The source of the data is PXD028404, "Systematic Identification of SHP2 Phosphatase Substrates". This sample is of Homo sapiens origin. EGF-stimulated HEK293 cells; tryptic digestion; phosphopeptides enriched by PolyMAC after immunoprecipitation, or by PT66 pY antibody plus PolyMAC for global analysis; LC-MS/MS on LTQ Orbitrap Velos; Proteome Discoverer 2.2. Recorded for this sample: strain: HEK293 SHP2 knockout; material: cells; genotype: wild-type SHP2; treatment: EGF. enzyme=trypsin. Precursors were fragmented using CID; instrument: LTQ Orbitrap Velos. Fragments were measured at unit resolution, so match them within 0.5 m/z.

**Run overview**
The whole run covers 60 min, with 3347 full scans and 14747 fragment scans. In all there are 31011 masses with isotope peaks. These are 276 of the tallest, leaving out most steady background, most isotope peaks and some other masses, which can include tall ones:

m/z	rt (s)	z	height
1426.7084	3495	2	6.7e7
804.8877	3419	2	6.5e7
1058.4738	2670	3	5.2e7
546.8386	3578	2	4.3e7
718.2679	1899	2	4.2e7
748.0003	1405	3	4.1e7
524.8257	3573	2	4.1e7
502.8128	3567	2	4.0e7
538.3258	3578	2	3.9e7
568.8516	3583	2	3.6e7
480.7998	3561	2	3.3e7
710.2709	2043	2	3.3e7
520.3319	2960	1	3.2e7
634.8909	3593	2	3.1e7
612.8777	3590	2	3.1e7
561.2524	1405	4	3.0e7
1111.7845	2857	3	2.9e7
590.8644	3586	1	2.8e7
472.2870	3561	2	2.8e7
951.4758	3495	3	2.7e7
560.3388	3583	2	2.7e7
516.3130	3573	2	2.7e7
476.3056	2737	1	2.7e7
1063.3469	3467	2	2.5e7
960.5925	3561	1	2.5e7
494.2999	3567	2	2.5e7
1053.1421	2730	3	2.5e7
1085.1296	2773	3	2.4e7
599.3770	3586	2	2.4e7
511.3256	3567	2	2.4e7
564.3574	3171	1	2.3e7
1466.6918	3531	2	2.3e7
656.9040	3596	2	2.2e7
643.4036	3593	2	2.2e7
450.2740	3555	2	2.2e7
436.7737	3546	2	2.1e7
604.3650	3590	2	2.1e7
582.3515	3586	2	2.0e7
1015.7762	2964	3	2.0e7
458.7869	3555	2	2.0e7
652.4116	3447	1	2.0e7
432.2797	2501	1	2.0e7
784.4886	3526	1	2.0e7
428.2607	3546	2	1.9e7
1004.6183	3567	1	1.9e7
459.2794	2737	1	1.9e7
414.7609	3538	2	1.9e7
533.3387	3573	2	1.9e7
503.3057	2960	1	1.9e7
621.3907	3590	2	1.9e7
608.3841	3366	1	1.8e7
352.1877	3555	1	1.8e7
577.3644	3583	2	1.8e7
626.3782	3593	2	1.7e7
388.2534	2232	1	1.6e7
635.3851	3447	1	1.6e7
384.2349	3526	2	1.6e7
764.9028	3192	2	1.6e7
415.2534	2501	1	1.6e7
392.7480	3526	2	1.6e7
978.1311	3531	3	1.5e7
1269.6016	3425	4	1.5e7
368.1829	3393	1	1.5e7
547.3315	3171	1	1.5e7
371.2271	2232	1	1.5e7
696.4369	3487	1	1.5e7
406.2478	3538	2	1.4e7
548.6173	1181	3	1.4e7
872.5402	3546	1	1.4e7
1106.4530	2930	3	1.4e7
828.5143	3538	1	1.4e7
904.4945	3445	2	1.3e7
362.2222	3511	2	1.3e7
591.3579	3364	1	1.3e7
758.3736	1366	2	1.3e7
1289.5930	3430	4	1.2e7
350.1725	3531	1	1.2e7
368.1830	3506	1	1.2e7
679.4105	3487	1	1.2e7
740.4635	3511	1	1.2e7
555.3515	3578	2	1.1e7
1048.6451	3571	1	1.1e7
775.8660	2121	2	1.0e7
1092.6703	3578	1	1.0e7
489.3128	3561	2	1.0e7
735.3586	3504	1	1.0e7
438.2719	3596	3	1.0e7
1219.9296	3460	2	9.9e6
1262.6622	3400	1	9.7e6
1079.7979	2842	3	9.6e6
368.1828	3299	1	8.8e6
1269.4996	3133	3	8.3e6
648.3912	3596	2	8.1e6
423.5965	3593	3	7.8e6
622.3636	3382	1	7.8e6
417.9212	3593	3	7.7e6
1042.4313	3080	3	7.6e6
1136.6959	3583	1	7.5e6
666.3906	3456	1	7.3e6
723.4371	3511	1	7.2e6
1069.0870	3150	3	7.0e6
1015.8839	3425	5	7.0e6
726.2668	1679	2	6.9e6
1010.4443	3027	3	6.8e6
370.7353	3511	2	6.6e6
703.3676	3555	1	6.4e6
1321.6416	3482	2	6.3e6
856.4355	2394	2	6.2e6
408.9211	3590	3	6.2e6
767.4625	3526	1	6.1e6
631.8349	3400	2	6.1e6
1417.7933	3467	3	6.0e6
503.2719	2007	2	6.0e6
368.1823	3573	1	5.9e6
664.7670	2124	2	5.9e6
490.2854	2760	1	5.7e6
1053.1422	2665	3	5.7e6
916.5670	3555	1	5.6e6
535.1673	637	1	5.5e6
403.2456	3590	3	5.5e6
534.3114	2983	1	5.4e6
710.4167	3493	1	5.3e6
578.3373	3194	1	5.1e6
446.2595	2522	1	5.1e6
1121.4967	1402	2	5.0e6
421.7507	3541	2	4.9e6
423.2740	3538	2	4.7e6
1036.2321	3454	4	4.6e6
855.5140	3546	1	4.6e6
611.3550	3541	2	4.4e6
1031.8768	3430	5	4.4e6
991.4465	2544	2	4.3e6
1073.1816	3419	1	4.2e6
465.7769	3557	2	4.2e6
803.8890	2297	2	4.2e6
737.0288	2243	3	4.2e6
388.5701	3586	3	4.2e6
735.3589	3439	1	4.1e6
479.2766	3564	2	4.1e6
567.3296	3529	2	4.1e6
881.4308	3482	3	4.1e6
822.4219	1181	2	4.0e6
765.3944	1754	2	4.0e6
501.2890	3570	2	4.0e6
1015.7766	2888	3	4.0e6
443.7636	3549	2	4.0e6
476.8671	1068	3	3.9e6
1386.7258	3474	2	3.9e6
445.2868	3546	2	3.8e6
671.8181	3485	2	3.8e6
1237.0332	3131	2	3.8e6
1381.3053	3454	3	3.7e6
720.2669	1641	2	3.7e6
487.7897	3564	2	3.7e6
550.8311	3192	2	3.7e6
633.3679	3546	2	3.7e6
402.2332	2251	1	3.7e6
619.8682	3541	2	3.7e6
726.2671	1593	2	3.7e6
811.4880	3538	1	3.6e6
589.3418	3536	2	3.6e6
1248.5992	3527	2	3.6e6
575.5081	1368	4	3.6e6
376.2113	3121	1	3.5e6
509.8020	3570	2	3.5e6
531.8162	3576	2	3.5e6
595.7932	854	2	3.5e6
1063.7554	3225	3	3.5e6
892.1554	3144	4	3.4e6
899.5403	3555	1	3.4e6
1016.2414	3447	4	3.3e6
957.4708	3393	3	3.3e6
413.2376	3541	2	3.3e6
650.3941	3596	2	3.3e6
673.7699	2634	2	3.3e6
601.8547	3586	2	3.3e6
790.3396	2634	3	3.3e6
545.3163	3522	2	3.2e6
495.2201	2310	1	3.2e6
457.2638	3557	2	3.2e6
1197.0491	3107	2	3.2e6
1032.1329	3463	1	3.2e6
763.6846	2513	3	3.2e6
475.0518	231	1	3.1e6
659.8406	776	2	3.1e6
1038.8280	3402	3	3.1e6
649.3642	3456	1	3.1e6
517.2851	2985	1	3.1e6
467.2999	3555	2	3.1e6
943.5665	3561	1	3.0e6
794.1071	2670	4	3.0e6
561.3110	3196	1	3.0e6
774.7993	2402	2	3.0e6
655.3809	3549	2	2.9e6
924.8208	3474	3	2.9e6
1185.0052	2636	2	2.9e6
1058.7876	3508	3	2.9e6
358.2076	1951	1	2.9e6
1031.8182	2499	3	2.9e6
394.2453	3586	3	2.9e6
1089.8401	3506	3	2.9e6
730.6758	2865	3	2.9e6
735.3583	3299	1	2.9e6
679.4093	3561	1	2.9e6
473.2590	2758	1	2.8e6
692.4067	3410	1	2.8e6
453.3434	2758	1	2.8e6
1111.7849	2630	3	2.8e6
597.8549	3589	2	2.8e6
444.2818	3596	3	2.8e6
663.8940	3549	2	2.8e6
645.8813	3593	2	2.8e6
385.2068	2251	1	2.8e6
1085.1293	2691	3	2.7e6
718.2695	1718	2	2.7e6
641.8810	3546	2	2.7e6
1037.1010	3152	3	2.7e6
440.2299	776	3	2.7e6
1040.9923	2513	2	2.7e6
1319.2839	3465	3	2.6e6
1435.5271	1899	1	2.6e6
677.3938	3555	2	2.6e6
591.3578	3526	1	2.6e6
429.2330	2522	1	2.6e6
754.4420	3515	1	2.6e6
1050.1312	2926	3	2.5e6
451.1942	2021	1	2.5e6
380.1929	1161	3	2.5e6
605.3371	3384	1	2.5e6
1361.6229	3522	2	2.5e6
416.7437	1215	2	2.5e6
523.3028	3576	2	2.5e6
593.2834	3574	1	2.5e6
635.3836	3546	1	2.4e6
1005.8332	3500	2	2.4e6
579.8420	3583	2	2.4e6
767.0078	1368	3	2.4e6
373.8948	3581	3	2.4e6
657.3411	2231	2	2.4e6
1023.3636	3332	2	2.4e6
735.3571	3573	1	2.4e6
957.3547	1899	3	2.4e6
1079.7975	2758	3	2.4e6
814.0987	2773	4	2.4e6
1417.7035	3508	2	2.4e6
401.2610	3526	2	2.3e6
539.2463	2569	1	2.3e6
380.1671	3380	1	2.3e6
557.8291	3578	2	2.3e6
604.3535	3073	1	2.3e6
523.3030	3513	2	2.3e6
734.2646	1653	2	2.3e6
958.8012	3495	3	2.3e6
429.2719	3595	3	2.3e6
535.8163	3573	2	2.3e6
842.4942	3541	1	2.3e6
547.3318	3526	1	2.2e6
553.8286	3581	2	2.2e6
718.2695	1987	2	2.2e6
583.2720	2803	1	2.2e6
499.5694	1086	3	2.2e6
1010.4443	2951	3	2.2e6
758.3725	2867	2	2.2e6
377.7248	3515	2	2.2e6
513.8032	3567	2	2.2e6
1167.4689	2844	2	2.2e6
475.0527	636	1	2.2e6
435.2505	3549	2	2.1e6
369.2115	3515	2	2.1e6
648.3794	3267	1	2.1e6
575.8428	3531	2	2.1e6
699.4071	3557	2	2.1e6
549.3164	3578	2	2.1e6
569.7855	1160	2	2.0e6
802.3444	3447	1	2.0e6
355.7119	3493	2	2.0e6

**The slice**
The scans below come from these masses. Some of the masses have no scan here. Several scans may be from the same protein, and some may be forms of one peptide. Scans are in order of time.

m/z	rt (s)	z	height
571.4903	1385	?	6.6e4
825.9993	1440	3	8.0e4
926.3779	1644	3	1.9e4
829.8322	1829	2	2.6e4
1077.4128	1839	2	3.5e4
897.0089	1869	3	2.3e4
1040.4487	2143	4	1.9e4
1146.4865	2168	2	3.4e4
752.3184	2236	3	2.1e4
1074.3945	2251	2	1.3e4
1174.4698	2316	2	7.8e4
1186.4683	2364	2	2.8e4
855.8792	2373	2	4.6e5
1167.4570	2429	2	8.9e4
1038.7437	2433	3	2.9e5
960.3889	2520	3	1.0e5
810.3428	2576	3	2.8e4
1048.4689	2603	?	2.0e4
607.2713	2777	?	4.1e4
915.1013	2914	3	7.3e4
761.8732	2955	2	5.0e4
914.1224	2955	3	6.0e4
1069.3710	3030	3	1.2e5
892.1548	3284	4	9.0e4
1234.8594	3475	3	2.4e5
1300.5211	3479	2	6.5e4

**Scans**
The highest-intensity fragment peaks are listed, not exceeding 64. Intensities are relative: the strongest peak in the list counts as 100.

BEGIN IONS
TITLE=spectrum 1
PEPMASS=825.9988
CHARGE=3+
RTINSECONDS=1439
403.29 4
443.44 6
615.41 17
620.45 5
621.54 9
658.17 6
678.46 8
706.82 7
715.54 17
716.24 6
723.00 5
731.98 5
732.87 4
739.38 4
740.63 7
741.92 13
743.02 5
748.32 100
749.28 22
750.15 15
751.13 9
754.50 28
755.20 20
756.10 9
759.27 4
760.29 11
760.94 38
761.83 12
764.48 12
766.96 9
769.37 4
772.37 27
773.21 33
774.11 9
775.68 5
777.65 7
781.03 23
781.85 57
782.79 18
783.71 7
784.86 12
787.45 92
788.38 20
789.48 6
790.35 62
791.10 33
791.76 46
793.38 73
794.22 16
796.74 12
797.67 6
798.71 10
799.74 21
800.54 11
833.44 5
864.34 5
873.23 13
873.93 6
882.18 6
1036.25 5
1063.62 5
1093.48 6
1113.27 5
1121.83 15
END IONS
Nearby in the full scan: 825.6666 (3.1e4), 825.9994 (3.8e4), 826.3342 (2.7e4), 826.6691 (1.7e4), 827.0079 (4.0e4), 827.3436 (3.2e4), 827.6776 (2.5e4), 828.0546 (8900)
Assigned peaks: y3 403.29 | y5 615.41 | y9 1063.62 | b10^2 621.54 | b11^2 678.46 | b19^2 1093.48 | b8-98^2 443.44 | b12-98^2 658.17 | b15-98^2 798.71 | prec-98^3 793.38
Interpretation: RTEARSS[+79.9663]DEENGPPSS[+79.9663]PDLDR at M+1
Confidence: doubtful, 25%
Other candidates: RTEARS[+79.9663]SDEENGPPSS[+79.9663]PDLDR at M+1 (doubtful, 20%); RT[+79.9663]EARSSDEENGPPSS[+79.9663]PDLDR at M+1 (doubtful, 10%); other (tentative, 45%)
The doubt is over which residue is modified.

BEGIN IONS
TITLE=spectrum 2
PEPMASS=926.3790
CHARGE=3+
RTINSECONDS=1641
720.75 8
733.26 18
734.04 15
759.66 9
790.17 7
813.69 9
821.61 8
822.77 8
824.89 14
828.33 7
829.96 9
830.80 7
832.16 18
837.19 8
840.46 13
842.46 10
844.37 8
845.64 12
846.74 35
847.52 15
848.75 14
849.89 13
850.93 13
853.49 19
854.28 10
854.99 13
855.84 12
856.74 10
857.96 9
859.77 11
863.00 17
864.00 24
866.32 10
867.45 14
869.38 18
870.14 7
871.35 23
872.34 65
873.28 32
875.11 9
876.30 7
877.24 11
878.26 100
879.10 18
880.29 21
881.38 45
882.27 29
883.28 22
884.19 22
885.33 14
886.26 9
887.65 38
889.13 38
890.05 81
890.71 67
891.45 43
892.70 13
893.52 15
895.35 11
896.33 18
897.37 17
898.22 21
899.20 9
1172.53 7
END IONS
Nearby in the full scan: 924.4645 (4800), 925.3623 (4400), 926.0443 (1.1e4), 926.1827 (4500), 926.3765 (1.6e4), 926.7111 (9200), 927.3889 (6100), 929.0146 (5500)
Assigned peaks: none
Interpretation: GTGDSLRESKVNGDDHHEEDMDMSD at M+1
Confidence: tentative, 60%
Other candidates: other (tentative, 40%)

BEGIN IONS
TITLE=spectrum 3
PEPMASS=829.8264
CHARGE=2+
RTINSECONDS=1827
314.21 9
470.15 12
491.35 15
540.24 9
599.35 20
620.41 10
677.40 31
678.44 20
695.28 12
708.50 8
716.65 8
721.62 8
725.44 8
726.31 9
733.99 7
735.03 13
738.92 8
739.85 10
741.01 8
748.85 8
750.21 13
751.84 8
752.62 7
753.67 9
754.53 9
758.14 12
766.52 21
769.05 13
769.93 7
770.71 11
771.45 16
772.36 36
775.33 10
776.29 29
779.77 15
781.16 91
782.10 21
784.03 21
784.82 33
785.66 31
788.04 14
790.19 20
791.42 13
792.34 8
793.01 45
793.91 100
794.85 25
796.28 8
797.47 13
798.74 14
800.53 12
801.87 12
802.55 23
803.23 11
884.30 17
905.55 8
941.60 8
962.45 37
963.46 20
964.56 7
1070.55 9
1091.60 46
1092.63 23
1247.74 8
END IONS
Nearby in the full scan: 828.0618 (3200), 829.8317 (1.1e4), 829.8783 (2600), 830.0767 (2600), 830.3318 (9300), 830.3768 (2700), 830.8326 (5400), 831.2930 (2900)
Assigned peaks: y4 491.35 | y5 620.41 | y6 677.40 | y8 905.55 | y9 962.45 | y10 1091.60 | y12 1247.74 | b3-98 314.21 | b6-98 599.35 | b11-98 1070.55 | a5 540.24 | a7 726.31 | prec-98^2 781.16 | y9 13C 963.46 | y10 13C 1092.63
Interpretation: S[+79.9663]EDGVEGDLGETQSR
Confidence: confident, 99%

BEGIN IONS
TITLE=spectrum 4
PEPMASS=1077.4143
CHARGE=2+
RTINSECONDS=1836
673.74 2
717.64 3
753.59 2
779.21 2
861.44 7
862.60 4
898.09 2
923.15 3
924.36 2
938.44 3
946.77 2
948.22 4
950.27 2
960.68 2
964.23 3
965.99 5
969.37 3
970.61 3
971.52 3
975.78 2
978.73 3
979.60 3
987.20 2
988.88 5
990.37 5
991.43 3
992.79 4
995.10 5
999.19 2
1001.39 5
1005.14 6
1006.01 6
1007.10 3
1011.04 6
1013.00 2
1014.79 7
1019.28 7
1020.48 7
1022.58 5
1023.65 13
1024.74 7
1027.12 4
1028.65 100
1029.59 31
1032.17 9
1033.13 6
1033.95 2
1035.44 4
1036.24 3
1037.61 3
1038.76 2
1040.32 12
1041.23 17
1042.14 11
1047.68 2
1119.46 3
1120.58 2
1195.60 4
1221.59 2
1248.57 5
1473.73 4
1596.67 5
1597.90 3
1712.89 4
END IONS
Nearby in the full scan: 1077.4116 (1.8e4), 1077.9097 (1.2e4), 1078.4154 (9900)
Assigned peaks: y8 1035.44 | b7 861.44 | b8 990.37 | b9 1119.46 | b10 1248.57 | b13 1596.67 | y10-98 1195.60 | y12-98 1473.73 | prec-98^2 1028.65 | b7 13C 862.60 | b8 13C 991.43 | y8 13C 1036.24 | b9 13C 1120.58
Interpretation: [-17.0265]-QVTRDYDEEEQGYDS[+79.9663]EK
Confidence: fairly confident, 95%

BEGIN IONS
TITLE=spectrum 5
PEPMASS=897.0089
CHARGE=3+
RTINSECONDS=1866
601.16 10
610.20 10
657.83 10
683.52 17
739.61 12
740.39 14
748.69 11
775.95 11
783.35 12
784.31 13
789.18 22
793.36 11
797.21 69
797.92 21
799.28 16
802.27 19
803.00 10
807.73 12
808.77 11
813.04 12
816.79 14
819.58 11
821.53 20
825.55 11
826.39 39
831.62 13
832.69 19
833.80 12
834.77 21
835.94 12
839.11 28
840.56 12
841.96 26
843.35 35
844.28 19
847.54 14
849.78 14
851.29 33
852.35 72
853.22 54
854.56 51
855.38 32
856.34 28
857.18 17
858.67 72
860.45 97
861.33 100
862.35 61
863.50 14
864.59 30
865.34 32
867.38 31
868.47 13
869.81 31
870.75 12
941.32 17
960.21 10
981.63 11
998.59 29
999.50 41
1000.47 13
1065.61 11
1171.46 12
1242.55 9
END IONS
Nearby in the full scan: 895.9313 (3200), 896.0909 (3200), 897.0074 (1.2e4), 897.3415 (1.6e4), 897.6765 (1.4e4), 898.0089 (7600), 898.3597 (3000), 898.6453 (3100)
Assigned peaks: y7 683.52 | y8 740.39 | y10 854.56 | y12 998.59 | y14^2 610.20 | b11-98 999.50 | b19-98^2 869.81 | prec-98^3 864.59 | y10 13C 855.38 | b11-98 13C 1000.47
Interpretation: GGS[+79.9663]FGGRSSGS[+79.9663]PYGGGYGSGGGSGGYGSR
Confidence: doubtful, 25%
Other candidates: GGS[+79.9663]FGGRS[+79.9663]SGSPYGGGYGSGGGSGGYGSR (doubtful, 10%); GGS[+79.9663]FGGRSS[+79.9663]GSPYGGGYGSGGGSGGYGSR (doubtful, 10%); GGSFGGRSSGS[+79.9663]PY[+79.9663]GGGYGSGGGSGGYGSR (doubtful, 5%); other (tentative, 50%)
The doubt is over which residue is modified.

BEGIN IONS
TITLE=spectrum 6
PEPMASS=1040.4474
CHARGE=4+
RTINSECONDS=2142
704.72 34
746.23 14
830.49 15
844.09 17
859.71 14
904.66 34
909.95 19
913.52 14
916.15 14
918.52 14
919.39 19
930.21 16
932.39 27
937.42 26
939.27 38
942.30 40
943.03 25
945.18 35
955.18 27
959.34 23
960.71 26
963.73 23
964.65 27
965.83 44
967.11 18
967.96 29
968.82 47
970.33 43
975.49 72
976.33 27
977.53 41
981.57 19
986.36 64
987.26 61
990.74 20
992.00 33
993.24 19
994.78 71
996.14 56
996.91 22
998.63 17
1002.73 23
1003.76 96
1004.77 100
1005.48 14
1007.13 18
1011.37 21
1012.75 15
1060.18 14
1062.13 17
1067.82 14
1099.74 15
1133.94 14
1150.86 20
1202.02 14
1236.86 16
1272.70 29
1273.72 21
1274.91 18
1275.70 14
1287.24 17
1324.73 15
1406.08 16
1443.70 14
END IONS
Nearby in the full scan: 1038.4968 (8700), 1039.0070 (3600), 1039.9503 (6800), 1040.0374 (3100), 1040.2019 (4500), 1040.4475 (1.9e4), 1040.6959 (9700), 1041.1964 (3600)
Assigned peaks: none
Interpretation: unassigned

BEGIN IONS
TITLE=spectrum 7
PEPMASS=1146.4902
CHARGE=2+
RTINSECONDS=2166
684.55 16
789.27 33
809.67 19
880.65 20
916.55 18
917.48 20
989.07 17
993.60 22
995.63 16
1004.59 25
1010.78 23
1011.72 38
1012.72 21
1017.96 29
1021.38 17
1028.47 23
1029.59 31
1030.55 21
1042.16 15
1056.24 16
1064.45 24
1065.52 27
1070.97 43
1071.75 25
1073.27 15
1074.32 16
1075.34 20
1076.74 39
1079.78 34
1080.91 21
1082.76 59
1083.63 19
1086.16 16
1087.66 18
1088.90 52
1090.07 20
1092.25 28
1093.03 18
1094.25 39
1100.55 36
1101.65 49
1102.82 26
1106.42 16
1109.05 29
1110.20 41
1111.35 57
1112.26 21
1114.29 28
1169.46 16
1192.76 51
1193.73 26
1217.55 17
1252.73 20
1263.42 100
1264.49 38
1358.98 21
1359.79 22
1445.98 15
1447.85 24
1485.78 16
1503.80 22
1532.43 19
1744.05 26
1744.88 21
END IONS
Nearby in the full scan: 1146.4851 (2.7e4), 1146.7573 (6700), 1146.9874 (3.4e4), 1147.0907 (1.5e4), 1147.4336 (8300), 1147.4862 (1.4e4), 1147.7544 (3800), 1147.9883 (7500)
Assigned peaks: y7 789.27 | y9 917.48 | y10 1004.59 | y12 1192.76 | y13 1263.42 | y15 1447.85 | b11 916.55 | b12 1029.59 | b13 1100.55 | b18 1503.80 | b18-18 1485.78 | b12 13C 1030.55 | y12 13C 1193.73 | y13 13C 1264.49
Interpretation: SVSTSSPAGAAIASTSGAS[+79.9663]NNSSSN
Confidence: tentative, 50%
Other candidates: SVSTSSPAGAAIASTSGASNNS[+79.9663]SSN (doubtful, 20%); SVSTSSPAGAAIASTSGASNNSS[+79.9663]SN (doubtful, 10%); SVSTSSPAGAAIASTSGASNNSSS[+79.9663]N (doubtful, 5%); other (doubtful, 15%)
The doubt is over which residue is modified.

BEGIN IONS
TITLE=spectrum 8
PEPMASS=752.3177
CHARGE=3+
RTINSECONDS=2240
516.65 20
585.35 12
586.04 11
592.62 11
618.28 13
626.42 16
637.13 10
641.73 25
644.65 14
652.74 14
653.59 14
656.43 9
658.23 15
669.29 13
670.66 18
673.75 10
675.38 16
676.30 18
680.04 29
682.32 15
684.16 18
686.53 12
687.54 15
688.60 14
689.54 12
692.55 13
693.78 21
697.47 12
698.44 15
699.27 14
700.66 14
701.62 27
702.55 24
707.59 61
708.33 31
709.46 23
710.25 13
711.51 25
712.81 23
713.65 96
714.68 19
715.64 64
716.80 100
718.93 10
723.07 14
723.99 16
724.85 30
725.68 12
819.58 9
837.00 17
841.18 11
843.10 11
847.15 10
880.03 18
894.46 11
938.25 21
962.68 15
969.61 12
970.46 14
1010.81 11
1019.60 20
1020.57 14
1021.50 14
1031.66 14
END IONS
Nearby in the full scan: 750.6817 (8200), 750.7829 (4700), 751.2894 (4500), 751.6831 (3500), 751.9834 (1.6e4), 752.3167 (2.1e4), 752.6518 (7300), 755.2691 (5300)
Assigned peaks: y7 819.58 | y9 1031.66 | y13^2 715.64 | y15^2 837.00 | y16^2 894.46 | y18^2 1019.60 | y19^3 713.65
Interpretation: DTYSDRSGSSS[+79.9663]PDSEITELK at M+1
Confidence: tentative, 55%
Other candidates: DTYSDRSGSS[+79.9663]SPDSEITELK at M+1 (doubtful, 15%); DTYSDRSGS[+79.9663]SSPDSEITELK at M+1 (doubtful, 5%); other (doubtful, 25%)
The doubt is over which residue is modified.

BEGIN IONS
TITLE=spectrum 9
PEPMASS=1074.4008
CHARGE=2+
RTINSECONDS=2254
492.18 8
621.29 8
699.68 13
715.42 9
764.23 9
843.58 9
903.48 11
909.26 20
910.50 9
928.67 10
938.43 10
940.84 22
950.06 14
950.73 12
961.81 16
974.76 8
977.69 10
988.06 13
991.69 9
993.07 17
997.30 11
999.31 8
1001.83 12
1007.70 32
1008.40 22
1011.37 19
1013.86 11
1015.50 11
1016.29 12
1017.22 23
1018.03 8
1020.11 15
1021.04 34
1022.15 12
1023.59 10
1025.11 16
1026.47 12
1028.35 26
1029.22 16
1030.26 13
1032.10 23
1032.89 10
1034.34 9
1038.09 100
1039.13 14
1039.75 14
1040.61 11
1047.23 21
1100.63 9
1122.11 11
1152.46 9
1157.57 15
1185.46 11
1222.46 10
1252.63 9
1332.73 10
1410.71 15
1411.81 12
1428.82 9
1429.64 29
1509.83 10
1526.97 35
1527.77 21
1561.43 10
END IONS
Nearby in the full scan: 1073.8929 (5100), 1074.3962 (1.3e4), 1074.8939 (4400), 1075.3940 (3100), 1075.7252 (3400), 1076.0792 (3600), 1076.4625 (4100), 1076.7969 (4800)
Assigned peaks: y9 1007.70 | y12 1332.73 | y13 1429.64 | y14 1526.97 | y18^2 1017.22 | b4 492.18 | b5 621.29 | y14^2 or y8 764.23 | b13-18 or y14-17 1509.83
Interpretation: NDM[+15.9949]DEPPPLDY[+79.9663]GSGEDDGK at M+1
Confidence: tentative, 40%
Other candidates: NDM[+15.9949]DEPPPLDYGS[+79.9663]GEDDGK at M+1 (tentative, 40%); other (doubtful, 20%)
The doubt is over which residue is modified.

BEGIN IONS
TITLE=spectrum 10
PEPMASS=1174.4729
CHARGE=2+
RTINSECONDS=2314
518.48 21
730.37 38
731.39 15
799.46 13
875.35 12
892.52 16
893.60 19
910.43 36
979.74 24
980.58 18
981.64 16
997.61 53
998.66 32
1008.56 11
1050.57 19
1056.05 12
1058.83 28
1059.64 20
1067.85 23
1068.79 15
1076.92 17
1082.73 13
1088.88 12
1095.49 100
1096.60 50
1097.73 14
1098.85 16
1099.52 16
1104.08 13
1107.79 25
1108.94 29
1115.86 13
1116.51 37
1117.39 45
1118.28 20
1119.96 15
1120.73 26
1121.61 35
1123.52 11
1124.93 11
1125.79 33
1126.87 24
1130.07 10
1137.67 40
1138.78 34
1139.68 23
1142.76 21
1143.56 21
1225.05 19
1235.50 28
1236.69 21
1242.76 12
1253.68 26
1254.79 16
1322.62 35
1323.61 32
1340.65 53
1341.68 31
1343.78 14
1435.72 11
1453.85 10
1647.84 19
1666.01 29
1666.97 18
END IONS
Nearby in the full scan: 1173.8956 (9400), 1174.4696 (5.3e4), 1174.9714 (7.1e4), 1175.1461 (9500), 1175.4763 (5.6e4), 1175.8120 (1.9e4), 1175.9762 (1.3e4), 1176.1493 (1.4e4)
Assigned peaks: y4 518.48 | y6 730.37 | y12 1340.65 | y13 1453.85 | y15 1666.01 | b9 1008.56 | y7-98 799.46 | y12-98 1242.76 | y13-18 1435.72 | y15-18 1647.84 | b9-98 910.43 | y9-98 or b10-98 997.61 | y9 or b10 1095.49 | b12-18 or y11-18 1235.50 | y11 or b12 1253.68 | prec-98^2 1125.79 | y6 13C 731.39 | y12 13C 1341.68 | y15 13C 1666.97
Interpretation: S[+79.9663]LSNSNPDISGTPTS[+79.9663]PDDEVR
Confidence: tentative, 40%
Other candidates: SLSNS[+79.9663]NPDISGTPTS[+79.9663]PDDEVR (doubtful, 25%); SLS[+79.9663]NSNPDISGTPTS[+79.9663]PDDEVR (doubtful, 15%); S[+79.9663]LSNSNPDISGT[+79.9663]PTSPDDEVR (doubtful, 10%)
The doubt is over which residue is modified.

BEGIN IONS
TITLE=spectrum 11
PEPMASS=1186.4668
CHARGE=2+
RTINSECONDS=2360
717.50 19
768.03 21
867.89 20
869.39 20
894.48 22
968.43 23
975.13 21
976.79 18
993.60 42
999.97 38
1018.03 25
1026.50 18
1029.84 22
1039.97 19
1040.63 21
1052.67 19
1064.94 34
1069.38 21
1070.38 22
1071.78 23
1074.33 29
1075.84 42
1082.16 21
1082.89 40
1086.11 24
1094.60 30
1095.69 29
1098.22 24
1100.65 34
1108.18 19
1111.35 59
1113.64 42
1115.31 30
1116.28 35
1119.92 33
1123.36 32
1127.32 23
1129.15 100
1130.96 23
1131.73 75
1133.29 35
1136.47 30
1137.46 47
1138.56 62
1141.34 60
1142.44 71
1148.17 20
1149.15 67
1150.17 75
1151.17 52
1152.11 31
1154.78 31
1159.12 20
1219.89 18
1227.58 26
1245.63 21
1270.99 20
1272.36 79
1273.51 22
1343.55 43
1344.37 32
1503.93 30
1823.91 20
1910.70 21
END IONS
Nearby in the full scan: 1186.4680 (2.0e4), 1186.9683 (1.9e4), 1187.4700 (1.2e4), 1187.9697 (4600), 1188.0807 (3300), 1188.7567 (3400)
Assigned peaks: none
Interpretation: unassigned

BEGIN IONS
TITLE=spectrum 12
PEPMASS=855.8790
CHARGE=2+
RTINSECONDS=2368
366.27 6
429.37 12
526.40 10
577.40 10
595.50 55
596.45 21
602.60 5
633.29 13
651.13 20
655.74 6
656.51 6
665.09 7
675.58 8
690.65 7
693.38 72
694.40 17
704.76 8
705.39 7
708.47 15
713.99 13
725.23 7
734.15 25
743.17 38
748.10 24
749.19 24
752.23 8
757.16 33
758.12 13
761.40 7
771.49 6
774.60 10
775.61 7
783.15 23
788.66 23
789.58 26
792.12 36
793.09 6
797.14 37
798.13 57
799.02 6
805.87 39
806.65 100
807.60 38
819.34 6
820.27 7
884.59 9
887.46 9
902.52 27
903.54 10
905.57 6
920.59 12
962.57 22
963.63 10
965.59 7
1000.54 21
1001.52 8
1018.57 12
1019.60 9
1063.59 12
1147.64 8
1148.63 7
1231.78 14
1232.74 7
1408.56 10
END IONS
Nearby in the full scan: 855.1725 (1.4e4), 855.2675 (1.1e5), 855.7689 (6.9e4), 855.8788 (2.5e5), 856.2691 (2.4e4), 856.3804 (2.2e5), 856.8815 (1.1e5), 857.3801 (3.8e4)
Assigned peaks: y4 429.37 | y6 693.38 | y7 806.65 | y9 962.57 | y10 1063.59 | y12 1231.78 | y15^2 792.12 | b6 577.40 | b8 749.19 | b11 1018.57 | y6-98 595.50 | y10-98 965.59 | y15-98^2 743.17 | b11-98 920.59 | b11-18 1000.54 | b9-98 or y7-98 708.47 | b10-18 or y8-18 887.46 | y6 13C 694.40 | y9 13C 963.63 | b11-18 13C 1001.52 | b11 13C 1019.60 | y12 13C 1232.74
Interpretation: GAPSS[+79.9663]PATGVLPS[+79.9663]PQGK
Confidence: leaning, 70%
Other candidates: GAPS[+79.9663]SPATGVLPS[+79.9663]PQGK (doubtful, 30%)
The doubt is over which residue is modified.

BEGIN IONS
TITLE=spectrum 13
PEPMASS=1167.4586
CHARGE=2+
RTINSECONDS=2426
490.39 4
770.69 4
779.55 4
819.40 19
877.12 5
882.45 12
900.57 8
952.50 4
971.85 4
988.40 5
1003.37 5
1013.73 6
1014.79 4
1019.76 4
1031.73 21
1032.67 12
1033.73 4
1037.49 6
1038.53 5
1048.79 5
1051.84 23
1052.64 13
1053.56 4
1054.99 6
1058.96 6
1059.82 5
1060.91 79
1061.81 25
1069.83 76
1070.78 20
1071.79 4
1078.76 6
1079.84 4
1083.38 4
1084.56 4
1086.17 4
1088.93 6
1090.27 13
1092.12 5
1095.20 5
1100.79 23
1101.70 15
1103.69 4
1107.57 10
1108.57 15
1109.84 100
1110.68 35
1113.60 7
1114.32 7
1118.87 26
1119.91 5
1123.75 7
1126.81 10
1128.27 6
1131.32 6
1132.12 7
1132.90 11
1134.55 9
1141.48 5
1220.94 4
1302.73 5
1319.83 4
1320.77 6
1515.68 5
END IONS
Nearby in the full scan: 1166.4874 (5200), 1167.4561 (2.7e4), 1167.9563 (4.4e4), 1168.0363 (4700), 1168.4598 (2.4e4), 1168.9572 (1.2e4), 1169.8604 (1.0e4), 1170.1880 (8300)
Assigned peaks: y4 490.39 | y7 819.40 | y9 1031.73 | y15^2 877.12 | y19^2 1109.84 | b8 882.45 | b13 1515.68 | y10-98 1100.79 | y19-98^2 1060.91 | b9-17 952.50 | prec-98^2 1118.87 | y9 13C 1032.67 | y10-98 13C 1101.70
Interpretation: DTYSDRSGSS[+79.9663]S[+79.9663]PDSEITELK
Confidence: tentative, 45%
Other candidates: DTYSDRSGS[+79.9663]SS[+79.9663]PDSEITELK (doubtful, 20%); DTYSDRS[+79.9663]GSSS[+79.9663]PDSEITELK (doubtful, 5%); DTYSDRSGS[+79.9663]S[+79.9663]SPDSEITELK (doubtful, 5%); other (doubtful, 25%)
The doubt is over which residue is modified.

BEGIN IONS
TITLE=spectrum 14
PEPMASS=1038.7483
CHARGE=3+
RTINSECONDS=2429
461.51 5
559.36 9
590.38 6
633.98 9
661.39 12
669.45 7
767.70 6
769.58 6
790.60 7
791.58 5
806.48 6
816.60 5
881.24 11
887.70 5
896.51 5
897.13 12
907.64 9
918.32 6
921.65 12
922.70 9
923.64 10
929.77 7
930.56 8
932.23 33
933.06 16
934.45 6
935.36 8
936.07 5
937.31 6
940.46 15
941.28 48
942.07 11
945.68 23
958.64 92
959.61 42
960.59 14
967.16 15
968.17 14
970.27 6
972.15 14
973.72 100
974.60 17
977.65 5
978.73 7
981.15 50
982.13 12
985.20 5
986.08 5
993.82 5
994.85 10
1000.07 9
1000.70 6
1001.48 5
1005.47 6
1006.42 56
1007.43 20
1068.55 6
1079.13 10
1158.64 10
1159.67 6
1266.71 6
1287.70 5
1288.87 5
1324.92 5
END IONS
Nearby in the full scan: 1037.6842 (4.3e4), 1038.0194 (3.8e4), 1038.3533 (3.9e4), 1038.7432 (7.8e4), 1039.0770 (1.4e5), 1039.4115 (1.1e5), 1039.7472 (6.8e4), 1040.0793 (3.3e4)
Assigned peaks: y6 590.38 | y7 661.39 | y8 790.60 | y10 958.64 | y12 1158.64 | y13 1287.70 | y17^2 940.46 | y23^3 897.13 | b6 669.45 | b7 806.48 | b8 921.65 | b8^2 461.51 | b9 1068.55 | b17^2 1079.13 | b11-98 1266.71 | b11-98^2 633.98 | b16-98^2 994.85 | prec-98^3 1006.42 | y8 13C 791.58 | b8 13C 922.70 | y10 13C 959.61 | y12 13C 1159.67 | y13 13C 1288.87
Interpretation: RVIGQDHDFS[+79.9663]ES[+79.9663]S[+79.9663]EEEAPAEASSGALR
Confidence: fairly confident, 90%

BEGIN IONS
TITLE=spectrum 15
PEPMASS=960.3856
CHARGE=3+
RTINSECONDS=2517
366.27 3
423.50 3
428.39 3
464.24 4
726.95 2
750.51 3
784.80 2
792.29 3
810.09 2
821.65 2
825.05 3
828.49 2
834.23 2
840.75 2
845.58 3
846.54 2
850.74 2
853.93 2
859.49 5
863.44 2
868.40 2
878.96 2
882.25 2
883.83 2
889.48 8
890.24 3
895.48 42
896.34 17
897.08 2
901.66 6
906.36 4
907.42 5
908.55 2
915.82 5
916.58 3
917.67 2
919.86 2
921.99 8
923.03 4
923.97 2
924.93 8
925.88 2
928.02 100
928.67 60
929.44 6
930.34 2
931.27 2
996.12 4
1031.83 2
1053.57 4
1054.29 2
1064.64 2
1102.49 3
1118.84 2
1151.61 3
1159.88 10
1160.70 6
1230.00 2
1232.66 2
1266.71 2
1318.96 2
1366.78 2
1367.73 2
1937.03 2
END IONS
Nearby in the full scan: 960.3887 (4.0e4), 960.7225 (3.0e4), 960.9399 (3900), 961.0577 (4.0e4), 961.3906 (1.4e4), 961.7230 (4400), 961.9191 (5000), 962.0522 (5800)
Assigned peaks: y7 845.58 | y7^2 423.50 | y10 1102.49 | y16^2 921.99 | b14^2 825.05 | b15^2 889.48 | b16^2 924.93 | b21^2 1159.88 | b4-18 464.24 | b7-17 792.29 | b8-18 906.36 | b8-17 907.42 | b16-18^2 915.82 | b20-98^2 1054.29 | prec-98^3 928.02 | y7 13C 846.54 | b8-17 13C 908.55
Interpretation: RSAS[+79.9663]PDDDLGS[+79.9663]SNWEAADLGNEERK
Confidence: doubtful, 35%
Other candidates: RS[+79.9663]AS[+79.9663]PDDDLGSSNWEAADLGNEERK (doubtful, 25%); RSAS[+79.9663]PDDDLGSS[+79.9663]NWEAADLGNEERK (doubtful, 20%); RS[+79.9663]ASPDDDLGS[+79.9663]SNWEAADLGNEERK (doubtful, 15%)
The doubt is over which residue is modified.

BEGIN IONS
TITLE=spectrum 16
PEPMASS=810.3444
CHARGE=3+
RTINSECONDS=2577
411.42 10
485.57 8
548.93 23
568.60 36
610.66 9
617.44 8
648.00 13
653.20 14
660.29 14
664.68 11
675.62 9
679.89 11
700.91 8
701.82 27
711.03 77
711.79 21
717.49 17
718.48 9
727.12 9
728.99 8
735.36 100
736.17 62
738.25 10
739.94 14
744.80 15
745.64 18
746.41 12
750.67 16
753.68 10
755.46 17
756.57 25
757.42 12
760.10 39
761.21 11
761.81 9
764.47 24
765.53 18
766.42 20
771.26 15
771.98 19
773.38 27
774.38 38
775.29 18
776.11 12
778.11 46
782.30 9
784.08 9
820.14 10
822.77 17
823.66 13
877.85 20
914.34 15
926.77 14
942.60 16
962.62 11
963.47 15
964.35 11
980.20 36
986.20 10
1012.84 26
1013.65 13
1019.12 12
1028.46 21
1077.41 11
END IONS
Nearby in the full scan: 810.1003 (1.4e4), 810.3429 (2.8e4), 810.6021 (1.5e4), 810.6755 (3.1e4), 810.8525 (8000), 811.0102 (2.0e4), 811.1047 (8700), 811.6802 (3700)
Assigned peaks: y10^2 617.44 | b14-98^2 738.25 | y10-98^2 or y9^2 568.60 | prec-98^3 778.11
Interpretation: M[+15.9949]ETEADAPS[+79.9663]PAPS[+79.9663]LGERLEPR
Confidence: fairly confident, 85%
Other candidates: M[+15.9949]ET[+79.9663]EADAPSPAPS[+79.9663]LGERLEPR (doubtful, 5%)
The doubt is over which residue is modified.

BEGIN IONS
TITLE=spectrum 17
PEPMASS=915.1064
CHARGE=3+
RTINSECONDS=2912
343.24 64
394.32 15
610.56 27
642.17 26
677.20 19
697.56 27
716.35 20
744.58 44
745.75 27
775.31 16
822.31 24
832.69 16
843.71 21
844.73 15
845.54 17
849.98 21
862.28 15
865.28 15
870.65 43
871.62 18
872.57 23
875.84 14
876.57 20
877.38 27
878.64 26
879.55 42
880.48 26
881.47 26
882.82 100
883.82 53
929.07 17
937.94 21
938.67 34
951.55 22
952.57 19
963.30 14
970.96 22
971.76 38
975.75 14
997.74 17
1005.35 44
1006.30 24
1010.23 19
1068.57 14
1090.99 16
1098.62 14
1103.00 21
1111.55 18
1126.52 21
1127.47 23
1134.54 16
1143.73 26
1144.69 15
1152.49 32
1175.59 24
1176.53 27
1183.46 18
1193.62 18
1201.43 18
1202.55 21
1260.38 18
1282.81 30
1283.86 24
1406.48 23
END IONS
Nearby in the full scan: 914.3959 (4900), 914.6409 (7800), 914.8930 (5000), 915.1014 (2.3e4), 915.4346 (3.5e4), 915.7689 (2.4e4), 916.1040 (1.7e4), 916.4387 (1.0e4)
Assigned peaks: y3 343.24 | y6 610.56 | y7 697.56 | y9 997.74 | y10 1098.62 | y12 1282.81 | y12^2 642.17 | y20^2 1127.47 | y21^2 1175.59 | b4 394.32 | b9 951.55 | b22^2 1201.43 | b11-98 1068.57 | b22-98^2 1152.49 | prec-98^3 882.82 | y12 13C 1283.86
Interpretation: KPPAPPS[+79.9663]PVQSQS[+79.9663]PSTNWSPAVPVK
Confidence: leaning, 65%
Other candidates: KPPAPPSPVQSQS[+79.9663]PS[+79.9663]TNWSPAVPVK (doubtful, 10%); KPPAPPS[+79.9663]PVQSQSPS[+79.9663]TNWSPAVPVK (doubtful, 5%); KPPAPPSPVQS[+79.9663]QS[+79.9663]PSTNWSPAVPVK (doubtful, 5%)
The doubt is over which residue is modified.

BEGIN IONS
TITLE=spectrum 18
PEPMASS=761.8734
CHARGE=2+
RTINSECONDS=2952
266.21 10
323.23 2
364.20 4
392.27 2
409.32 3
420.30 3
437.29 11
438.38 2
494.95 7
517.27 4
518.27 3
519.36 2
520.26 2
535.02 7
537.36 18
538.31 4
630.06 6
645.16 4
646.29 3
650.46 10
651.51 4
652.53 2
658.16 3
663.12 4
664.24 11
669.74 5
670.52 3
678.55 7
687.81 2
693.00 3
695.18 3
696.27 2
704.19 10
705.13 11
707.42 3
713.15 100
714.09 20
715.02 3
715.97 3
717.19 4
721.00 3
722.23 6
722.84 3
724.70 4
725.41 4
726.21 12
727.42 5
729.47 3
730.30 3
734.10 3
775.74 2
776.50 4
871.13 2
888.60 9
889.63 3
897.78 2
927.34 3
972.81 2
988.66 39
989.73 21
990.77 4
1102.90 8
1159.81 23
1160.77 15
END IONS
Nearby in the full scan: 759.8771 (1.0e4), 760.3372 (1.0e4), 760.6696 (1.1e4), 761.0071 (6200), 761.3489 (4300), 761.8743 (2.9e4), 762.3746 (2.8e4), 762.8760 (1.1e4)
Assigned peaks: y3 409.32 | y4 537.36 | y5 650.46 | y8 988.66 | y8^2 494.95 | y10 1159.81 | y12^2 678.55 | b3 364.20 | y3-17 392.27 | y4-17 520.26 | b3-98 266.21 | b4-98 323.23 | b5-98 437.29 | b5-18 517.27 | b9-98 888.60 | prec-98^2 713.15 | b5-98 13C 438.38 | y4 13C 538.31 | y5 13C 651.51 | b9-98 13C 889.63 | y8 13C 989.73 | y10 13C 1160.77
Interpretation: S[+79.9663]PVGNPQLIQFSR
Confidence: confident, 99%

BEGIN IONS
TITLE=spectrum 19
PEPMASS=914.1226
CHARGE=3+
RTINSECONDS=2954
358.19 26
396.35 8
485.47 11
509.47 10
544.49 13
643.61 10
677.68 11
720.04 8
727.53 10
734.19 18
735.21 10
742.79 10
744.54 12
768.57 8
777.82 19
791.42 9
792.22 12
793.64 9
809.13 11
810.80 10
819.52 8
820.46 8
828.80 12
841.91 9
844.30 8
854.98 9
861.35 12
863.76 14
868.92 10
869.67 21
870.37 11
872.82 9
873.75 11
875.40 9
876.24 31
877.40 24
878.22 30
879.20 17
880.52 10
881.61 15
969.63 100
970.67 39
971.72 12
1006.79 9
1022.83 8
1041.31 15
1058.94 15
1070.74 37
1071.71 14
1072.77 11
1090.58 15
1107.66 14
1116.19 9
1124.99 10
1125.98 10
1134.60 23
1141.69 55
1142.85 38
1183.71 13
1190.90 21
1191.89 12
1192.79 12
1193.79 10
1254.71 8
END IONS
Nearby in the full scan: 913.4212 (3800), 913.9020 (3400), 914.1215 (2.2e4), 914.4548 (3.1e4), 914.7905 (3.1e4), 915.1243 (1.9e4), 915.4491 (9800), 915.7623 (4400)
Assigned peaks: y3 358.19 | y5 544.49 | y6 643.61 | y7 744.54 | y9 969.63 | y9^2 485.47 | y10 1070.74 | y11 1141.69 | y12 1254.71 | y15^2 777.82 | y17^2 876.24 | y20^2 1107.66 | b8 861.35 | b6-18 509.47 | prec-98^3 881.61 | y9 13C 970.67 | y10 13C 1071.71
Interpretation: LSVGAVS[+79.9663]S[+79.9663]KPTTPTIATPQTVSVPNK
Confidence: tentative, 50%
Other candidates: LSVGAVS[+79.9663]SKPTT[+79.9663]PTIATPQTVSVPNK (doubtful, 10%); LS[+79.9663]VGAVS[+79.9663]SKPTTPTIATPQTVSVPNK (doubtful, 10%); LSVGAVSS[+79.9663]KPTT[+79.9663]PTIATPQTVSVPNK (doubtful, 5%); other (doubtful, 25%)
The doubt is over which residue is modified.

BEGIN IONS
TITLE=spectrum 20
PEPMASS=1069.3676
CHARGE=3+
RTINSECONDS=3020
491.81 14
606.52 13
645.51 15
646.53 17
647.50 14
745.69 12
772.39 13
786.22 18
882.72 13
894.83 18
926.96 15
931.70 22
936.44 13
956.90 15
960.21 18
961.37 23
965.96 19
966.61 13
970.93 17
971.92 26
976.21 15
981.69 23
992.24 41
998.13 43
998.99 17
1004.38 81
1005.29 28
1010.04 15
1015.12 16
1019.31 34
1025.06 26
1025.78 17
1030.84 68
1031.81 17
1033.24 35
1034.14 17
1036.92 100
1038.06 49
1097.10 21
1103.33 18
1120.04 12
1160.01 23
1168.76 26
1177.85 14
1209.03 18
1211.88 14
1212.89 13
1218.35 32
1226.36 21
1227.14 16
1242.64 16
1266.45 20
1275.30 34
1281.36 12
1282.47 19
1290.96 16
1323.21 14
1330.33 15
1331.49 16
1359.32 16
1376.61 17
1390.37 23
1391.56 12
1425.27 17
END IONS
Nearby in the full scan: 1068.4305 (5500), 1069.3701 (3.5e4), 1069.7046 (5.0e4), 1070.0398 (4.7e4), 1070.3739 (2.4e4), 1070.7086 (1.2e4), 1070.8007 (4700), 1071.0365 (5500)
Assigned peaks: y6 646.53 | y9 981.69 | y11^2 606.52 | y14^2 786.22 | y16^2 926.96 | y20^2 1209.03 | y21^2 1266.45 | b16^2 998.13 | b21^2 1281.36 | b22^2 1331.49 | y20-98^2 1160.01 | y22-98^2 1275.30 | b7-18 772.39 | b22-98^2 1282.47 | b25-98^2 1425.27 | prec-98^3 1036.92
Interpretation: VTETEDDS[+79.9663]DS[+79.9663]DS[+79.9663]DDDEDDVHVTIGDIK
Confidence: doubtful, 35%
Other candidates: VTET[+79.9663]EDDSDS[+79.9663]DS[+79.9663]DDDEDDVHVTIGDIK (doubtful, 15%); VT[+79.9663]ETEDDSDS[+79.9663]DS[+79.9663]DDDEDDVHVTIGDIK (doubtful, 15%); VTET[+79.9663]EDDS[+79.9663]DSDS[+79.9663]DDDEDDVHVTIGDIK (doubtful, 10%); other (doubtful, 25%)
The doubt is over which residue is modified.

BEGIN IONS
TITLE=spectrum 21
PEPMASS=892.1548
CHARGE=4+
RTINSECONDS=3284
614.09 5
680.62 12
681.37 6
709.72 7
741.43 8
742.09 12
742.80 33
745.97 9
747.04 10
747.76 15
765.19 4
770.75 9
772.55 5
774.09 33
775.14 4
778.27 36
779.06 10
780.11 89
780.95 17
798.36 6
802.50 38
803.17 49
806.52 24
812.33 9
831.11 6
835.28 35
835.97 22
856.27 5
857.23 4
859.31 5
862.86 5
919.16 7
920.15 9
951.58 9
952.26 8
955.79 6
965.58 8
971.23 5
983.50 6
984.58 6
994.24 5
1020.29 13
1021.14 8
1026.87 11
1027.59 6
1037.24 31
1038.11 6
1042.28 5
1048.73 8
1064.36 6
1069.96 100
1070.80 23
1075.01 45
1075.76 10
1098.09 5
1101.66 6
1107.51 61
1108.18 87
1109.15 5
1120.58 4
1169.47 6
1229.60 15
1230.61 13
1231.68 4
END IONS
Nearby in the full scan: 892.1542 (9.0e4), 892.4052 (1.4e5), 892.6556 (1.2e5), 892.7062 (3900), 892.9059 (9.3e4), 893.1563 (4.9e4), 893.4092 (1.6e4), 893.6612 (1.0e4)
Assigned peaks: none
Interpretation: not identified

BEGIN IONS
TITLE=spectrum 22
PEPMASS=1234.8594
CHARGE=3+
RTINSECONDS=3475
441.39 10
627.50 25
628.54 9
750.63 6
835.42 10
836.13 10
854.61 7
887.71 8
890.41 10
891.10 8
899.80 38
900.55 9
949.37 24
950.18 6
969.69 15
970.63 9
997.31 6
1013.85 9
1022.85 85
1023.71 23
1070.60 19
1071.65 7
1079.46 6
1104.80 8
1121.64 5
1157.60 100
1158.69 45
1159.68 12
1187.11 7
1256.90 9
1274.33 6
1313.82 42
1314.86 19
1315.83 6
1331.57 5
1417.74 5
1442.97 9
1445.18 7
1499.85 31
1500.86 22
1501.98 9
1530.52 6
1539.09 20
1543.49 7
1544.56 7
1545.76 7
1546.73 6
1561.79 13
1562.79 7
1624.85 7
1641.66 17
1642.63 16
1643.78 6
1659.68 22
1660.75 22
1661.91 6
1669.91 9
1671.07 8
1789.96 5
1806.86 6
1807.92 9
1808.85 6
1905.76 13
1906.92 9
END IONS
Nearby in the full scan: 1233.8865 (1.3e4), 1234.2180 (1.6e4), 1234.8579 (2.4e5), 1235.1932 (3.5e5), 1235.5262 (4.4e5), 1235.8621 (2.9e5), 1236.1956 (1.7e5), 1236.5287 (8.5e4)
Assigned peaks: y3 441.39 | y5 627.50 | y7 854.61 | y8 969.69 | y9 1070.60 | y10 1157.60 | y11 1256.90 | y12 1313.82 | y13 1442.97 | y14 1499.85 | y14^2 750.63 | y16 1669.91 | y16^2 835.42 | y17^2 899.80 | y18^2 949.37 | y19^2 1022.85 | y20^2 1079.46 | b12 1331.57 | b15 1659.68 | b16 1806.86 | b17 1905.76 | b29^2 1539.09 | y19-18^2 1013.85 | b15-98 1561.79 | b15-18 1641.66 | b17-98 1807.92 | y5 13C 628.54 | y8 13C 970.63 | y9 13C 1071.65 | y10 13C 1158.69 | y12 13C 1314.86 | y14 13C 1500.86 | b15-98 13C 1562.79 | b15-18 13C 1642.63 | b15 13C 1660.75 | y16 13C 1671.07 | b17-98 13C 1808.85 | b17 13C 1906.92
Interpretation: TDADS[+79.9663]ESDNSDNNTIFVQGLGEGVSTDQVGEFFK
Confidence: doubtful, 35%
Other candidates: TDADSES[+79.9663]DNSDNNTIFVQGLGEGVSTDQVGEFFK (doubtful, 30%); TDADSESDNS[+79.9663]DNNTIFVQGLGEGVSTDQVGEFFK (doubtful, 25%); T[+79.9663]DADSESDNSDNNTIFVQGLGEGVSTDQVGEFFK (doubtful, 5%)
The doubt is over which residue is modified.

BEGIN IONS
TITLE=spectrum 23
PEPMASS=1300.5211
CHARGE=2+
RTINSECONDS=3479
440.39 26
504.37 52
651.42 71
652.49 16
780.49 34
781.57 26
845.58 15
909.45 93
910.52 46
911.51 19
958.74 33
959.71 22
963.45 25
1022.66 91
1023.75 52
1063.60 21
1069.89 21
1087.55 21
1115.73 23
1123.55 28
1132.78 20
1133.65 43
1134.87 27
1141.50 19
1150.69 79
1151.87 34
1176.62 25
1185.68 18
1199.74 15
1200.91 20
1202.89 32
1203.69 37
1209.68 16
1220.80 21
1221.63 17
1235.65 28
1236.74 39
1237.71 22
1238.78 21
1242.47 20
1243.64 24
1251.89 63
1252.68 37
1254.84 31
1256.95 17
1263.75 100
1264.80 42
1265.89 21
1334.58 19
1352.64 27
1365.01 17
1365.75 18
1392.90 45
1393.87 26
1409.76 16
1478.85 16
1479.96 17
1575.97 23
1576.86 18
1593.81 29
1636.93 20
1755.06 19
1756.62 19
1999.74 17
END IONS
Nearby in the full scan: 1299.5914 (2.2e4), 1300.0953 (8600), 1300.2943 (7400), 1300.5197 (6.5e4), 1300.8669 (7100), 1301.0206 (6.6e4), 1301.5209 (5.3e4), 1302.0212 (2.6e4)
Assigned peaks: y4 504.37 | y5 651.42 | y6 780.49 | y7 909.45 | y8 1022.66 | y9 1150.69 | y10 1263.75 | y11 1392.90 | y13 1636.93 | y9-17 1133.65 | b11-98 1352.64 | b13-98 1593.81 | prec-98^2 1251.89 | y5 13C 652.49 | y7 13C 910.52 | y8 13C 1023.75 | y9 13C 1151.87 | y10 13C 1264.80 | y11 13C 1393.87
Interpretation: ELS[+79.9663]EES[+79.9663]EDEELQLEEFPM[+15.9949]LK
Confidence: confident, 99%

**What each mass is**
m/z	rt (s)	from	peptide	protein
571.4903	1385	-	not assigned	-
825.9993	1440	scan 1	RTEARSS[+79.9663]DEENGPPSS[+79.9663]PDLDR at M+1 (only a guess)	AKT1S1, if the peptide is right
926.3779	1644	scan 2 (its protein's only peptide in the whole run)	GTGDSLRESKVNGDDHHEEDMDMSD at M+1 (uncertain)	SRSF11, if the peptide is right (rests on one peptide)
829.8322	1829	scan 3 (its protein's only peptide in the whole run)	S[+79.9663]EDGVEGDLGETQSR	AHNAK (rests on one peptide)
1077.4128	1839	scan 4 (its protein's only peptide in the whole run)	[-17.0265]-QVTRDYDEEEQGYDS[+79.9663]EK	SRSF11 (rests on one peptide)
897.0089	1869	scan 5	GGS[+79.9663]FGGRSSGS[+79.9663]PYGGGYGSGGGSGGYGSR (only a guess)	HNRNPA3, if the peptide is right
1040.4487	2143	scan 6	not assigned	-
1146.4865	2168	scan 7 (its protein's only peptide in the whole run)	SVSTSSPAGAAIASTSGAS[+79.9663]NNSSSN (site uncertain)	TLK2 (rests on one peptide)
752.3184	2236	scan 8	DTYSDRSGSSS[+79.9663]PDSEITELK at M+1 (uncertain)	CTPS1, if the peptide is right
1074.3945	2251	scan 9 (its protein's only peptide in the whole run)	NDM[+15.9949]DEPPPLDY[+79.9663]GSGEDDGK at M+1 (only a guess)	CHD3, if the peptide is right (rests on one peptide)
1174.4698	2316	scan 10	S[+79.9663]LSNSNPDISGTPTS[+79.9663]PDDEVR (site uncertain)	DOCK7
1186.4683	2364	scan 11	not assigned	-
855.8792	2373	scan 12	GAPSS[+79.9663]PATGVLPS[+79.9663]PQGK (site uncertain)	NUP188
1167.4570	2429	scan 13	DTYSDRSGSS[+79.9663]S[+79.9663]PDSEITELK (only a guess)	CTPS1, if the peptide is right
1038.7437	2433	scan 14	RVIGQDHDFS[+79.9663]ES[+79.9663]S[+79.9663]EEEAPAEASSGALR	SP100
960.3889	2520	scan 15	RSAS[+79.9663]PDDDLGS[+79.9663]SNWEAADLGNEERK (site uncertain)	SMAP
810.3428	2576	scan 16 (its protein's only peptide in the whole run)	M[+15.9949]ETEADAPS[+79.9663]PAPS[+79.9663]LGERLEPR (site uncertain)	CHD3 (rests on one peptide)
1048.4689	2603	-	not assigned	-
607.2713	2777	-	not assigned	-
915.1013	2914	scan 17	KPPAPPS[+79.9663]PVQSQS[+79.9663]PSTNWSPAVPVK (site uncertain)	SRRM1
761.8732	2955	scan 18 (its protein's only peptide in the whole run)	S[+79.9663]PVGNPQLIQFSR	MARF1 (rests on one peptide)
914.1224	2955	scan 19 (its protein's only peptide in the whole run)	LSVGAVS[+79.9663]S[+79.9663]KPTTPTIATPQTVSVPNK (uncertain)	TAF9B, if the peptide is right (rests on one peptide)
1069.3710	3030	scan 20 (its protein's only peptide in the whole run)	VTETEDDS[+79.9663]DS[+79.9663]DS[+79.9663]DDDEDDVHVTIGDIK (only a guess)	FIP1L1, if the peptide is right (rests on one peptide)
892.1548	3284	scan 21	not assigned	-
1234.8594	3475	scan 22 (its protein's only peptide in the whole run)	TDADS[+79.9663]ESDNSDNNTIFVQGLGEGVSTDQVGEFFK (site uncertain)	TAF15 (rests on one peptide)
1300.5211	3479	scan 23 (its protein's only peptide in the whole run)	ELS[+79.9663]EES[+79.9663]EDEELQLEEFPM[+15.9949]LK	DNAJC2 (rests on one peptide)